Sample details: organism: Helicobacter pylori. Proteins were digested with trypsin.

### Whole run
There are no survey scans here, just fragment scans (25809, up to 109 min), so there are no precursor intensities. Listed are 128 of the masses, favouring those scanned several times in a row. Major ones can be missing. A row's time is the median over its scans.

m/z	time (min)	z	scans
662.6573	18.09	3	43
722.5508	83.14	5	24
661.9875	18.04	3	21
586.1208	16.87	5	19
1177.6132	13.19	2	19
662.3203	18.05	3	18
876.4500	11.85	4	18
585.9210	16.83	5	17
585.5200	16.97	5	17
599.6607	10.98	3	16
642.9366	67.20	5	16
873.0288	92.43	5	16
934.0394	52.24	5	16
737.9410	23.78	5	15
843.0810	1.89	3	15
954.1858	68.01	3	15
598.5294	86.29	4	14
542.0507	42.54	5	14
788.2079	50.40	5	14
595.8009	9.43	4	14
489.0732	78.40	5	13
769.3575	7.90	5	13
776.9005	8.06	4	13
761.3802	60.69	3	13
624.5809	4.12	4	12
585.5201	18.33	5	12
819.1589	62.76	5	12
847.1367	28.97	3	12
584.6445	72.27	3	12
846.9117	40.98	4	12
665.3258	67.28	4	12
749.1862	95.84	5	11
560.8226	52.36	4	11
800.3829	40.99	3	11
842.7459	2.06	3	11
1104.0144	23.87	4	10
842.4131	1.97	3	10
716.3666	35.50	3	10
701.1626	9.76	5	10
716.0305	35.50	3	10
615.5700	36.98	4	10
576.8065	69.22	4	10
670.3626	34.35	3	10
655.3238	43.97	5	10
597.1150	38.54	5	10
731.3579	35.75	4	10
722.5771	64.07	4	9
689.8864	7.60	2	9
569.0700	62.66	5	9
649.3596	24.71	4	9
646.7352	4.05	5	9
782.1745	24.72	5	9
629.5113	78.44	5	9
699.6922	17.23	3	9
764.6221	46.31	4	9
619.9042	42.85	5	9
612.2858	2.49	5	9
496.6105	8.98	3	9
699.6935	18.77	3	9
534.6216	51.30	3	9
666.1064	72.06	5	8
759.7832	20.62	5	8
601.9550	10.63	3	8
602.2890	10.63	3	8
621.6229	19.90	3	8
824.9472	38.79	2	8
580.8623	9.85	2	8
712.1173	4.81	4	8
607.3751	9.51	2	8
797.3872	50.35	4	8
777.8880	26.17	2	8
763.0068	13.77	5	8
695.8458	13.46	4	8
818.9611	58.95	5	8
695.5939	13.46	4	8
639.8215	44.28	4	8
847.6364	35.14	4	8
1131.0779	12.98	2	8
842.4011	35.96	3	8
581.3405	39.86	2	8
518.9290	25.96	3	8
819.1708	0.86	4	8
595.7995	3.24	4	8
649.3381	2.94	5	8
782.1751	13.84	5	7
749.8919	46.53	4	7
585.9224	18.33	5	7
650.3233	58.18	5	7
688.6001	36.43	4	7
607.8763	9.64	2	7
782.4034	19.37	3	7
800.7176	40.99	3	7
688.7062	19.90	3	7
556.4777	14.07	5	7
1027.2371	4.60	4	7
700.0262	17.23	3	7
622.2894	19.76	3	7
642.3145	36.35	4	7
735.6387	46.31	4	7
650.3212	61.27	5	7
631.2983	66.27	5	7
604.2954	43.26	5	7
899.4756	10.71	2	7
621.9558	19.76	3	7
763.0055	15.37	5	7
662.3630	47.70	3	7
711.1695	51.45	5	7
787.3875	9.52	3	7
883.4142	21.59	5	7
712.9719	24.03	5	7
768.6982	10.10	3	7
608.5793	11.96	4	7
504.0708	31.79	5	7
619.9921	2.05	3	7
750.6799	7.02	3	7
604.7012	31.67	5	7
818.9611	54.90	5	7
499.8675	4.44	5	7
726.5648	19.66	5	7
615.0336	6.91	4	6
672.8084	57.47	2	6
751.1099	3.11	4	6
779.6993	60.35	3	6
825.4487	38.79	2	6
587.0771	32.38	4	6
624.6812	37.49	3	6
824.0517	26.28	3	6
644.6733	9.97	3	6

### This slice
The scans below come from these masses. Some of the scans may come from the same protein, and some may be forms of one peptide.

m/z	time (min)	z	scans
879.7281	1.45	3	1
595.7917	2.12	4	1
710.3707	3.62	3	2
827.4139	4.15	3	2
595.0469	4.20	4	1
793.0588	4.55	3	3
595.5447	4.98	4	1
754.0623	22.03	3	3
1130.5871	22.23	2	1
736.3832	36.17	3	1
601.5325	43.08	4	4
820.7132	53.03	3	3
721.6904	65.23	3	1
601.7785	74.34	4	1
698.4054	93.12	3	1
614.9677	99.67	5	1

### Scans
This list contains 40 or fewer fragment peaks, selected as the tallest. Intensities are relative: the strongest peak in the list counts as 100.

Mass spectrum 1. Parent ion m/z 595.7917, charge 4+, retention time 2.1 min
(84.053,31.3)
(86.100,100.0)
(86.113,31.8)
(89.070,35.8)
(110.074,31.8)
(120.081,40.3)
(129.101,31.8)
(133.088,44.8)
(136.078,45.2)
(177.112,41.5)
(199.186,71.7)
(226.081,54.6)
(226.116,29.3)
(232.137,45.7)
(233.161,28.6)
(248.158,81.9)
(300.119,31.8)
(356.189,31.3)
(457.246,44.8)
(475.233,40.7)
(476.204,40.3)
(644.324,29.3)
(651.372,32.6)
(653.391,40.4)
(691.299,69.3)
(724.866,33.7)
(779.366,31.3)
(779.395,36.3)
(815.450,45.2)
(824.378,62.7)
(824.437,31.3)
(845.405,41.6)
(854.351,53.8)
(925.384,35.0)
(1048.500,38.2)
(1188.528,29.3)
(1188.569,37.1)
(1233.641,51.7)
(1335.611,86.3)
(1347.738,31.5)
Call: LVAAINAVTSETGVEAYTDQN[Deamidated]GR (confidence 0.90)
Peak assignments: 232.137 -> y(2) +GR, 475.233 -> y(4) +QN[Deamidated], 691.299 -> y(6) +TD, 854.351 -> y(7) +Y, 925.384 -> y(8) +A, 653.391 -> b(7), 136.078 -> imm. Y

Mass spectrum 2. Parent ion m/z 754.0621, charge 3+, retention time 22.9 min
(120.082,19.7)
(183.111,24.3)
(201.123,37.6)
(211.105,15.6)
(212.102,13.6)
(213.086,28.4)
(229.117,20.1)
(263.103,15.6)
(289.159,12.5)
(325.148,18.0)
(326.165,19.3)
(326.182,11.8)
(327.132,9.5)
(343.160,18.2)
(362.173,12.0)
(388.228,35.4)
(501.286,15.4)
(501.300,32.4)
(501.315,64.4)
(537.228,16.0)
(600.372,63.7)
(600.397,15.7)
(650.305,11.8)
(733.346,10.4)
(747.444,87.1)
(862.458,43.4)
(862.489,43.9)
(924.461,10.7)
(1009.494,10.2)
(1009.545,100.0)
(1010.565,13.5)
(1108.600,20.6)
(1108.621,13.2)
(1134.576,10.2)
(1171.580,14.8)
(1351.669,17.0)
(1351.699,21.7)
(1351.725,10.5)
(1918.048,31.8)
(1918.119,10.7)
Call: EVNPDIIKNEVFDFVIVNR (confidence 0.99)
Peak assignments: 289.159 -> y(2) +NR, 388.228 -> y(3) +V, 501.315 -> y(4) +I, 600.372 -> y(5) +V, 747.444 -> y(6) +F, 862.489 -> y(7) +D, 1009.545 -> y(8) +F, 1108.621 -> y(9) +V, 1351.699 -> y(11) +NE, 1918.048 -> y(16), 229.117 -> b(2) +EV, 343.160 -> b(3) +N, 211.105 -> b(2)-H2O, 325.148 -> b(3)-H2O, 537.228 -> b(5)-H2O, 650.305 -> b(6)-H2O, 1134.576 -> b(10)-H2O, 201.123 -> a(2), 212.102 -> internal NP, 213.086 -> internal PD, 263.103 -> internal FD, 327.132 -> internal NPD, 362.173 -> internal VFD, 120.082 -> imm. F

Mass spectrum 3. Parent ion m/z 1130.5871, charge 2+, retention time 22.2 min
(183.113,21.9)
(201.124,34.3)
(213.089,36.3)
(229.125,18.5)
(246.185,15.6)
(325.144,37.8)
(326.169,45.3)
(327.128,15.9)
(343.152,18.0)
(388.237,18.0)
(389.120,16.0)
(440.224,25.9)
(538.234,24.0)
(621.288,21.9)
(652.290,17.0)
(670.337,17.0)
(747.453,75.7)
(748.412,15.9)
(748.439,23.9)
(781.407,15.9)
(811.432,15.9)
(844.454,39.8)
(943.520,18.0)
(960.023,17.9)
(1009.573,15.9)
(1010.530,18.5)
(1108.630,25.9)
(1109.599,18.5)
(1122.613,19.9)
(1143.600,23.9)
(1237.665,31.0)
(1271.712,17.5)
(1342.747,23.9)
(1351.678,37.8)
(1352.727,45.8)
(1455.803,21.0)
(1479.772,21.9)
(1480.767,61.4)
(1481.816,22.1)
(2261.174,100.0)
Call: EVNPNIIKDEVFDFVIVNR (confidence 0.60) / EVNPDIIKNEVFDFVIVNR (confidence 0.05) / something else (confidence 0.35)
Different peptides fit this precursor.
Peak assignments for the leading candidate: 388.237 -> y(3) +VNR, 747.453 -> y(6) +FVI, 1009.573 -> y(8) +FD, 1108.630 -> y(9) +V, 1237.665 -> y(10) +E, 1480.767 -> y(12) +KD, 440.224 -> b(4), 844.454 -> y(7)-H2O, 325.144 -> b(3)-H2O, 201.124 -> a(2)

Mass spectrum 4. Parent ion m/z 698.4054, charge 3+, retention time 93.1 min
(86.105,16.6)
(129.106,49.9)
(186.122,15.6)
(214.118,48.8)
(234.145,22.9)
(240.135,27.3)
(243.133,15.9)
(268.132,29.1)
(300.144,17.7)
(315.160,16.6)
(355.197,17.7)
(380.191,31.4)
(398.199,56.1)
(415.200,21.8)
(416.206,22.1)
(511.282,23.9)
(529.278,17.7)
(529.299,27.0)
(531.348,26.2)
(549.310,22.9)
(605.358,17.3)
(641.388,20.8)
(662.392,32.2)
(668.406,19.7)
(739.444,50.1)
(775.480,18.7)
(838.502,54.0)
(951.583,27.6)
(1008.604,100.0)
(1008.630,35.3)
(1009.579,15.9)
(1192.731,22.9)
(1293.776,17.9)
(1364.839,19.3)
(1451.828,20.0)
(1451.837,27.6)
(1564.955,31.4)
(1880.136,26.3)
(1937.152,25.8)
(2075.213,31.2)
Call: [Carbamidomethyl]-VGTTLLSATAIGIVAHALLSK (confidence 0.85) / something else (confidence 0.15)
Peak assignments: 234.145 -> y(2) +SK, 531.348 -> y(5) +ALL, 668.406 -> y(6) +H, 739.444 -> y(7) +A, 838.502 -> y(8) +V, 951.583 -> y(9) +I, 1008.630 -> y(10) +G, 1192.731 -> y(12) +AI, 1293.776 -> y(13) +T, 1364.839 -> y(14) +A, 1451.837 -> y(15) +S, 1564.955 -> y(16) +L, 1880.136 -> y(19) +TTL, 1937.152 -> y(20) +G, 214.118 -> b(2) +[Carbamidomethyl]-VG, 529.299 -> b(5) +TTL, 398.199 -> b(4)-H2O, 511.282 -> b(5)-H2O, 186.122 -> a(2)

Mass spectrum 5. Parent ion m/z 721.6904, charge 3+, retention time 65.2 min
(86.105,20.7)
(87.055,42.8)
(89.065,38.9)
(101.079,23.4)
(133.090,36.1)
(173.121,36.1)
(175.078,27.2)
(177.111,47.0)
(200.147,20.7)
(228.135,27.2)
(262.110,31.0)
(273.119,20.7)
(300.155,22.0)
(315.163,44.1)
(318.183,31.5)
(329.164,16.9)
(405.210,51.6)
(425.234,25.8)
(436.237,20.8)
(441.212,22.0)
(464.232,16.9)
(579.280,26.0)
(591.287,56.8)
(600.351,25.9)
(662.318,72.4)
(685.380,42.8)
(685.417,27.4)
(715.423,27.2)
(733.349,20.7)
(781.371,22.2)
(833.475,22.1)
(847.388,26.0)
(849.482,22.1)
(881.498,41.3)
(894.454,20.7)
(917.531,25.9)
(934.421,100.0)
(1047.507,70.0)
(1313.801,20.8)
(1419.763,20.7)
Call: SLNLEGIFNQLSNAAWSGNK (confidence 0.90)
Peak assignments: 318.183 -> y(3) +GNK, 405.210 -> y(4) +S, 591.287 -> y(5) +W, 662.318 -> y(6) +A, 733.349 -> y(7) +A, 847.388 -> y(8) +N, 934.421 -> y(9) +S, 1047.507 -> y(10) +L, 315.163 -> b(3) +SLN, 579.280 -> y(11)-H2O 2+, 273.119 -> internal SNA, 300.155 -> internal LEG, 87.055 -> imm. N

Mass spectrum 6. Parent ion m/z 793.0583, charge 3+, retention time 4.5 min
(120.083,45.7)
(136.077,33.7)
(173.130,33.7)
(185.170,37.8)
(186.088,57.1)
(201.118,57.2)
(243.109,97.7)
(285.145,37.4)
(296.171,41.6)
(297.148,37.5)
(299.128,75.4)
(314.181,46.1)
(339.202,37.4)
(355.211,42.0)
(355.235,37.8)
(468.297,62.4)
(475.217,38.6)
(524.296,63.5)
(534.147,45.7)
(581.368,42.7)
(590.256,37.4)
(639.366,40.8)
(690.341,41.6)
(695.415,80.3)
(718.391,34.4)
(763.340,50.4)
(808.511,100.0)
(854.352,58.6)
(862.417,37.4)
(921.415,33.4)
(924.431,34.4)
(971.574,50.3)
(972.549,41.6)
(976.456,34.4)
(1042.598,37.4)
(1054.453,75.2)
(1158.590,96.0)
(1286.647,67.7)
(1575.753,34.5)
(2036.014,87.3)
Call: ANGVSLIFC[Carbamidomethyl]EEDAYLNILHAK (confidence 0.99)
Peak assignments: 355.211 -> y(3) +HAK, 468.297 -> y(4) +L, 581.368 -> y(5) +I, 695.415 -> y(6) +N, 808.511 -> y(7) +L, 971.574 -> y(8) +Y, 1042.598 -> y(9) +A, 1575.753 -> y(13), 2036.014 -> y(17), 186.088 -> b(2) +AN, 243.109 -> b(3) +G, 120.083 -> imm. F, 136.077 -> imm. Y

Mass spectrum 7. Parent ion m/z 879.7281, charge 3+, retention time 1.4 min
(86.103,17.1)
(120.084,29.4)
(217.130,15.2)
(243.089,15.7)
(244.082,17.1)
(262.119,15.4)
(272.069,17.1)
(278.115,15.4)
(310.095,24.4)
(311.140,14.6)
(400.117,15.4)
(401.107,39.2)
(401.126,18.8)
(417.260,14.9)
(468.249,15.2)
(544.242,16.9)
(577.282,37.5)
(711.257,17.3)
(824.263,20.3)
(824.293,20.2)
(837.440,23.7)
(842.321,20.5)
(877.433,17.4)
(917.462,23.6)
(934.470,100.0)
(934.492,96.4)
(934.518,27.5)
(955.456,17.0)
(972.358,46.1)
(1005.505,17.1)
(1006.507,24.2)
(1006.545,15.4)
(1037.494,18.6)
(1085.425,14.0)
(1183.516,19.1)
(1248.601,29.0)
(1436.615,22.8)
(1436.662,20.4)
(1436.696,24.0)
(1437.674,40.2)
Call: QC[Carbamidomethyl]EFYNFLVGMNEAPFIC[Carbamidomethyl]NRK (confidence 0.90)
Peak assignments: 417.260 -> y(3) +NRK, 577.282 -> y(4) +C[Carbamidomethyl], 837.440 -> y(6) +FI, 934.492 -> y(7) +P, 1005.505 -> y(8) +A, 1248.601 -> y(10) +NE, 1436.662 -> y(12) +GM, 955.456 -> y(16) 2+, 842.321 -> b(6), 917.462 -> y(7)-NH3, 272.069 -> b(2)-NH3, 401.107 -> b(3)-NH3, 711.257 -> b(5)-NH3, 824.293 -> b(6)-H2O, 972.358 -> b(7)-NH3, 1085.425 -> b(8)-NH3, 1183.516 -> b(9)-H2O, 262.119 -> internal NF, 311.140 -> internal FY, 120.084 -> imm. F

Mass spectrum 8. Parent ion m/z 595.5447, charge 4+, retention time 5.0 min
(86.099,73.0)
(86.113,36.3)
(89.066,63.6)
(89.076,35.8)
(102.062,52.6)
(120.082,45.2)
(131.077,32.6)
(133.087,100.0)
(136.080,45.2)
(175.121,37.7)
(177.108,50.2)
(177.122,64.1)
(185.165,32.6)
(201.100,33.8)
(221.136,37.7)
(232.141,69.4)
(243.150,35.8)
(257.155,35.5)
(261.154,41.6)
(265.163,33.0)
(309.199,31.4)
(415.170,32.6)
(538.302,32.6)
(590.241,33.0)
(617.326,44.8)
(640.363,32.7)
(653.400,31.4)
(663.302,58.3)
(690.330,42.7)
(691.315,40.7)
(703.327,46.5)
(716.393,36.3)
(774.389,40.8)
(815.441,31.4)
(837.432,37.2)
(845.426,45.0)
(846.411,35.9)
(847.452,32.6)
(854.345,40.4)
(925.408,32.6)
Call: LVAAINAVTSETGVEAYTDQNGR (confidence 0.60) / something else (confidence 0.40)
Peak assignments: 175.121 -> y(1) +R, 232.141 -> y(2) +G, 690.330 -> y(6), 653.400 -> b(7), 185.165 -> a(2)

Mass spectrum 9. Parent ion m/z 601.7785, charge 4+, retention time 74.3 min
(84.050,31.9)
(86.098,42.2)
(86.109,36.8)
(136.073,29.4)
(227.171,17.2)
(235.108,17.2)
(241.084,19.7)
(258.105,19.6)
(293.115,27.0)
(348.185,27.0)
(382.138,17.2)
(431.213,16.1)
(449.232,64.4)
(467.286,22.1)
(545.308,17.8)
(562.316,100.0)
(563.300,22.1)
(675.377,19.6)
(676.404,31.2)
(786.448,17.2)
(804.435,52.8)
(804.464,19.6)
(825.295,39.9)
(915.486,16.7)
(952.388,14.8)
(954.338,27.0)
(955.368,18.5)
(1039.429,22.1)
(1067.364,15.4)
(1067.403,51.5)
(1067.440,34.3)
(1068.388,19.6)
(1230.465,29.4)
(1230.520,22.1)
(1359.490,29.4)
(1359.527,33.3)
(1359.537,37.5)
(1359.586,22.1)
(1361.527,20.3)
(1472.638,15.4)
Call: N[Deamidated]DDNIDHEIYELQEILTNSK (confidence 0.45) / NDDN[Deamidated]IDHEIYELQEILTNSK (confidence 0.40) / something else (confidence 0.15)
The site of the modification is ambiguous.
Peak assignments for the leading candidate: 348.185 -> y(3) +NSK, 449.232 -> y(4) +T, 562.316 -> y(5) +L, 804.435 -> y(7) +EI, 825.295 -> b(7), 954.338 -> b(8) +E, 1230.465 -> b(10) +IY, 1359.537 -> b(11) +E, 915.486 -> y(8)-NH3, 258.105 -> internal QE, 86.098 -> imm. L/I, 136.073 -> imm. Y

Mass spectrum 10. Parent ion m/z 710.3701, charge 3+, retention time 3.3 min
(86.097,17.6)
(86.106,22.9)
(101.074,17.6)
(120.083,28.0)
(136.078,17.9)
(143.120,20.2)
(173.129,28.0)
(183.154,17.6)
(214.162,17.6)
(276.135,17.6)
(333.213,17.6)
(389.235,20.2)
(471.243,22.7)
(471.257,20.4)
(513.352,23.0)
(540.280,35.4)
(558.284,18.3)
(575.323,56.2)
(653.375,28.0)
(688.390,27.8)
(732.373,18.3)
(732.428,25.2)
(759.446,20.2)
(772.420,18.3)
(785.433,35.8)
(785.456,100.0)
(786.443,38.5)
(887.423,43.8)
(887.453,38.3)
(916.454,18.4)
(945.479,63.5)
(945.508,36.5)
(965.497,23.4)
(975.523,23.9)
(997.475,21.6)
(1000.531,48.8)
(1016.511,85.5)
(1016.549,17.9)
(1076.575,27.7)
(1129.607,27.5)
Call: [Carbamidomethyl]-LATQSITDLLAC[Carbamidomethyl]PIADTIR (confidence 0.70) / something else (confidence 0.30)
Peak assignments: 575.323 -> y(5), 688.390 -> y(6) +I, 785.456 -> y(7) +P, 945.479 -> y(8) +C[Carbamidomethyl], 1016.511 -> y(9) +A, 1129.607 -> y(10) +L, 471.257 -> b(4), 558.284 -> b(5) +S, 772.420 -> b(7) +IT, 887.453 -> b(8) +D, 1000.531 -> b(9) +L, 540.280 -> b(5)-H2O, 143.120 -> a(1), 86.097 -> imm. L/I

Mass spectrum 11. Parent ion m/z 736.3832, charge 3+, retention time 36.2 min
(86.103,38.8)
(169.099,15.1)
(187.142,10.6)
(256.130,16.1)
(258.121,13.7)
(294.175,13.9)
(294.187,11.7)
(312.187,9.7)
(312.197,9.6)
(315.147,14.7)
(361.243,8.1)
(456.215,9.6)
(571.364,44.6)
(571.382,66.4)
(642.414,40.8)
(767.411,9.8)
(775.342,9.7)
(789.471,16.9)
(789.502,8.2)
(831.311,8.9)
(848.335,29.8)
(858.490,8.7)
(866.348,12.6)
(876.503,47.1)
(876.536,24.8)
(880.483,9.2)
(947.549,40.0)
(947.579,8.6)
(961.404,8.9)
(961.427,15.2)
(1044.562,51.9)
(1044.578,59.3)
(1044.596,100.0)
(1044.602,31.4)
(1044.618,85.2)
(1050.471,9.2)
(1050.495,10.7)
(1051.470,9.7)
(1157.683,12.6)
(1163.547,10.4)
Call: WAGMMSTTLALPASFAPLTLK (confidence 0.99)
Peak assignments: 361.243 -> y(3) +TLK, 571.382 -> y(5) +PL, 642.414 -> y(6) +A, 789.471 -> y(7) +F, 876.503 -> y(8) +S, 947.549 -> y(9) +A, 1044.602 -> y(10) +P, 1157.683 -> y(11) +L, 258.121 -> b(2) +WA, 315.147 -> b(3) +G, 866.348 -> b(8), 1050.471 -> b(10) +LA, 1163.547 -> b(11) +L, 858.490 -> y(8)-H2O, 848.335 -> b(8)-H2O, 961.427 -> b(9)-H2O, 1051.470 -> b(10) M+1

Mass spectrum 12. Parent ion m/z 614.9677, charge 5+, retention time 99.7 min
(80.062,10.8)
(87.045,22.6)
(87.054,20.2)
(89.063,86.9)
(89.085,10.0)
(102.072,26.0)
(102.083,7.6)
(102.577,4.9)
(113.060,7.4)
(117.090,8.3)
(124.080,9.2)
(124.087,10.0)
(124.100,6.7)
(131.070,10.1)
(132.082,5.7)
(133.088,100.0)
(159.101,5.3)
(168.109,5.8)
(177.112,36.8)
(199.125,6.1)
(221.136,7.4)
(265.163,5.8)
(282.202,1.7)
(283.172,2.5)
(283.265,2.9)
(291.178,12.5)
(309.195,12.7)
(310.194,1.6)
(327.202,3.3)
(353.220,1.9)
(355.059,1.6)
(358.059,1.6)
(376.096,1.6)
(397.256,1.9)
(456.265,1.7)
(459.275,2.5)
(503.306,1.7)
Call: no confident match

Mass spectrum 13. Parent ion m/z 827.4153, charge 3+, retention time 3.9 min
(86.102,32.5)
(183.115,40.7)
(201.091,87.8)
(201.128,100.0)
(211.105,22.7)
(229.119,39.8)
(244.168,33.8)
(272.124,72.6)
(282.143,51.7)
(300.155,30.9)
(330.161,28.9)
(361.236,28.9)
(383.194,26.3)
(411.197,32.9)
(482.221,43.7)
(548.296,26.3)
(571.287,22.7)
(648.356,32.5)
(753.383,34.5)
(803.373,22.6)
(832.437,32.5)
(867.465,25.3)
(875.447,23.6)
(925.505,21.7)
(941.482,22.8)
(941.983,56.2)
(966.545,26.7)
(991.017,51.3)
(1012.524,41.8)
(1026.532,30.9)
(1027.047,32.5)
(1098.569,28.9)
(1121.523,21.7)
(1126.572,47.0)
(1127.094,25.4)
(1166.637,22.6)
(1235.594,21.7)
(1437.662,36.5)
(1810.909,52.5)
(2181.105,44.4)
Call: EVAEAVAFLLSDHSSYITGETLK (confidence 0.90)
Peak assignments: 648.356 -> y(6), 1098.569 -> y(10), 1437.662 -> y(13) +SDH, 832.437 -> y(15) 2+ +LL, 1810.909 -> y(16) +F, 941.482 -> y(17) 2+ +A, 991.017 -> y(18) 2+ +V, 1026.532 -> y(19) 2+ +A, 2181.105 -> y(20) +E, 1126.572 -> y(21) 2+ +A, 229.119 -> b(2) +EV, 300.155 -> b(3) +A, 211.105 -> b(2)-H2O, 282.143 -> b(3)-H2O, 482.221 -> b(5)-H2O, 272.124 -> internal AEA

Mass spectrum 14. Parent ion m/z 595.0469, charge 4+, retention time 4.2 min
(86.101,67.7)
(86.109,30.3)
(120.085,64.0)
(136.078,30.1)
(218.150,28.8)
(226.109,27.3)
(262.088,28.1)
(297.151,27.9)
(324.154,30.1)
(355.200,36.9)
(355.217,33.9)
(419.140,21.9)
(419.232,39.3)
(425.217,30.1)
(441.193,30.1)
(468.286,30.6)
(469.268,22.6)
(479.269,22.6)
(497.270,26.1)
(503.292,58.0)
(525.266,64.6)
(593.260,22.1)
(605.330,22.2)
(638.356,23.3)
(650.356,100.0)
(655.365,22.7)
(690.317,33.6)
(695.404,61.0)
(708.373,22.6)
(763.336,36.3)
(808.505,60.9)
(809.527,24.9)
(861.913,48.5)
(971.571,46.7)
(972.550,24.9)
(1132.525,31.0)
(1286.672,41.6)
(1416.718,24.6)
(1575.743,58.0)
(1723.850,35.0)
Same neutral mass as scan 6, at another charge and at about the same time. Shared peaks include scan 6's y(4), y(7), y(8) and y(13).
Call: ANGVSLIFC[Carbamidomethyl]EEDAYLNILHAK (confidence 0.90)
Peak assignments: 218.150 -> y(2) +AK, 468.286 -> y(4) +LH, 808.505 -> y(7) +LNI, 971.571 -> y(8) +Y, 1286.672 -> y(11) +EDA, 708.373 -> y(12) 2+ +E, 1575.743 -> y(13) +C[Carbamidomethyl], 861.913 -> y(14) 2+ +F, 655.365 -> b(7), 525.266 -> b(6)-NH3, 638.356 -> b(7)-NH3, 136.078 -> imm. Y

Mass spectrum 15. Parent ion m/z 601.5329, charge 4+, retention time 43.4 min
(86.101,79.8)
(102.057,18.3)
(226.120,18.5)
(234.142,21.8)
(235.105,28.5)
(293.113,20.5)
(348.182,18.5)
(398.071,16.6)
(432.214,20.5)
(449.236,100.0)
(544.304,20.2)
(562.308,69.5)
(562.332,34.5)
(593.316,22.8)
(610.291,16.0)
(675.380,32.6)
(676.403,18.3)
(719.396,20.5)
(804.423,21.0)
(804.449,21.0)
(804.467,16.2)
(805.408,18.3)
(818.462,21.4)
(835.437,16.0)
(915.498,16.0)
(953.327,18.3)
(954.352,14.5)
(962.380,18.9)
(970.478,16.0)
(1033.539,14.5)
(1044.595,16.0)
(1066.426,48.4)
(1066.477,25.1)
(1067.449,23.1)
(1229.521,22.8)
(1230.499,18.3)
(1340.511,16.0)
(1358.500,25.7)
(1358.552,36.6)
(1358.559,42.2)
Call: NDDNIDHEIYELQEILTNSK (confidence 0.90)
Peak assignments: 234.142 -> y(2) +SK, 348.182 -> y(3) +N, 449.236 -> y(4) +T, 804.449 -> y(7) +EIL, 1066.426 -> b(9), 1229.521 -> b(10) +Y, 1358.552 -> b(11) +E, 432.214 -> y(4)-NH3, 544.304 -> y(5)-H2O

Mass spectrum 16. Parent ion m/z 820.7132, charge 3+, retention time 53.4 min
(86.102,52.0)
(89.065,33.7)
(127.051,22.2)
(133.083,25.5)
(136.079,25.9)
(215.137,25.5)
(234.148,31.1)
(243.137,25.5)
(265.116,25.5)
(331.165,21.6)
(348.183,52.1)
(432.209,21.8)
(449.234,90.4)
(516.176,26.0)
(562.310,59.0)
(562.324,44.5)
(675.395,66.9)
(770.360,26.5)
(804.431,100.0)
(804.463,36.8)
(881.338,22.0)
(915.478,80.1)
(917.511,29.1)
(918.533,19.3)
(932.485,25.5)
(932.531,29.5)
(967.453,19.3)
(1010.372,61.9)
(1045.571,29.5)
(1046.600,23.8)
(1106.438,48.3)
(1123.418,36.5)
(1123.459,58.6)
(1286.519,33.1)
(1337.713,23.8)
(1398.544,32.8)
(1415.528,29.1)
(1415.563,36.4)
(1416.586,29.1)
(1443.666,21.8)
Call: NDDNIDH[Carbamidomethyl]EIYELQEILTNSK (confidence 0.35) / [Carbamidomethyl]-NDDNIDHEIYELQEILTNSK (confidence 0.15) / ND[Carbamidomethyl]DNIDHEIYELQEILTNSK (confidence 0.05) / NDD[Carbamidomethyl]NIDHEIYELQEILTNSK (confidence 0.05) / something else (confidence 0.40)
The site of the modification is ambiguous.
Peak assignments for the leading candidate: 234.148 -> y(2) +SK, 348.183 -> y(3) +N, 449.234 -> y(4) +T, 562.324 -> y(5) +L, 675.395 -> y(6) +I, 804.431 -> y(7) +E, 932.485 -> y(8) +Q, 1045.571 -> y(9) +L, 1337.713 -> y(11) +YE, 881.338 -> b(7), 1010.372 -> b(8) +E, 1123.459 -> b(9) +I, 1286.519 -> b(10) +Y, 1415.563 -> b(11) +E, 331.165 -> y(3)-NH3, 432.209 -> y(4)-NH3, 915.478 -> y(8)-NH3, 1106.438 -> b(9)-NH3, 1398.544 -> b(11)-NH3, 215.137 -> internal LT

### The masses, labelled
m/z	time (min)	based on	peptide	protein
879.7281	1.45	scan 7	QC[Carbamidomethyl]EFYNFLVGMNEAPFIC[Carbamidomethyl]NRK	cagE
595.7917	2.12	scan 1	LVAAINAVTSETGVEAYTDQN[Deamidated]GR	a variant or close relative of flaA
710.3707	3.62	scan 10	[Carbamidomethyl]-LATQSITDLLAC[Carbamidomethyl]PIADTIR (uncertain)	cagE, if the peptide is right
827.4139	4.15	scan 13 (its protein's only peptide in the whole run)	EVAEAVAFLLSDHSSYITGETLK	fabG (rests on one peptide)
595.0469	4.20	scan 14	ANGVSLIFC[Carbamidomethyl]EEDAYLNILHAK	DUF5644 domain-containing protein (A0ABD7CCE0)
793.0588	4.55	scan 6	ANGVSLIFC[Carbamidomethyl]EEDAYLNILHAK	DUF5644 domain-containing protein (A0ABD7CCE0)
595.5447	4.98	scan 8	LVAAINAVTSETGVEAYTDQNGR (uncertain)	a variant or close relative of flaA, if the peptide is right
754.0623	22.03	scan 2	EVNPDIIKNEVFDFVIVNR	a variant or close relative of Cag pathogenicity island protein D (A0A238GUH8)
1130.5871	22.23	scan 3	EVNPNIIKDEVFDFVIVNR (uncertain)	-
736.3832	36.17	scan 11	WAGMMSTTLALPASFAPLTLK	a variant or close relative of Ni/Fe hydrogenase (A0A1Q9J9Y9)
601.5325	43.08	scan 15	NDDNIDHEIYELQEILTNSK	DUF5644 domain-containing protein (A0ABD7CCE0)
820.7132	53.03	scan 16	NDDNIDH[Carbamidomethyl]EIYELQEILTNSK (only a guess)	DUF5644 domain-containing protein (A0ABD7CCE0), if the peptide is right
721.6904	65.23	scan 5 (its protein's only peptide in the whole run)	SLNLEGIFNQLSNAAWSGNK	2,3,4,5-tetrahydropyridine-2,6-carboxylate N-succinyltransferase (A0A1Q2QF66) (rests on one peptide)
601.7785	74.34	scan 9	N[Deamidated]DDNIDHEIYELQEILTNSK (site uncertain)	DUF5644 domain-containing protein (A0ABD7CCE0)
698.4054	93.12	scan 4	[Carbamidomethyl]-VGTTLLSATAIGIVAHALLSK	Ni/Fe hydrogenase (A0A1Q9J9Y9)
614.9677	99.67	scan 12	unassigned	-

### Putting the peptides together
- Scans 4 and 11: 2 peptides of Ni/Fe hydrogenase (BIZ48_03020, A0A1Q9J9Y9) or of its close relatives.
- Scans 6, 9, 14 and 15: 2 peptides of DUF5644 domain-containing protein (HGK51_02260, A0ABD7CCE0). These scans cover residues 185-204 and 299-319 of its 495 residues. Scan 16 may belong here too.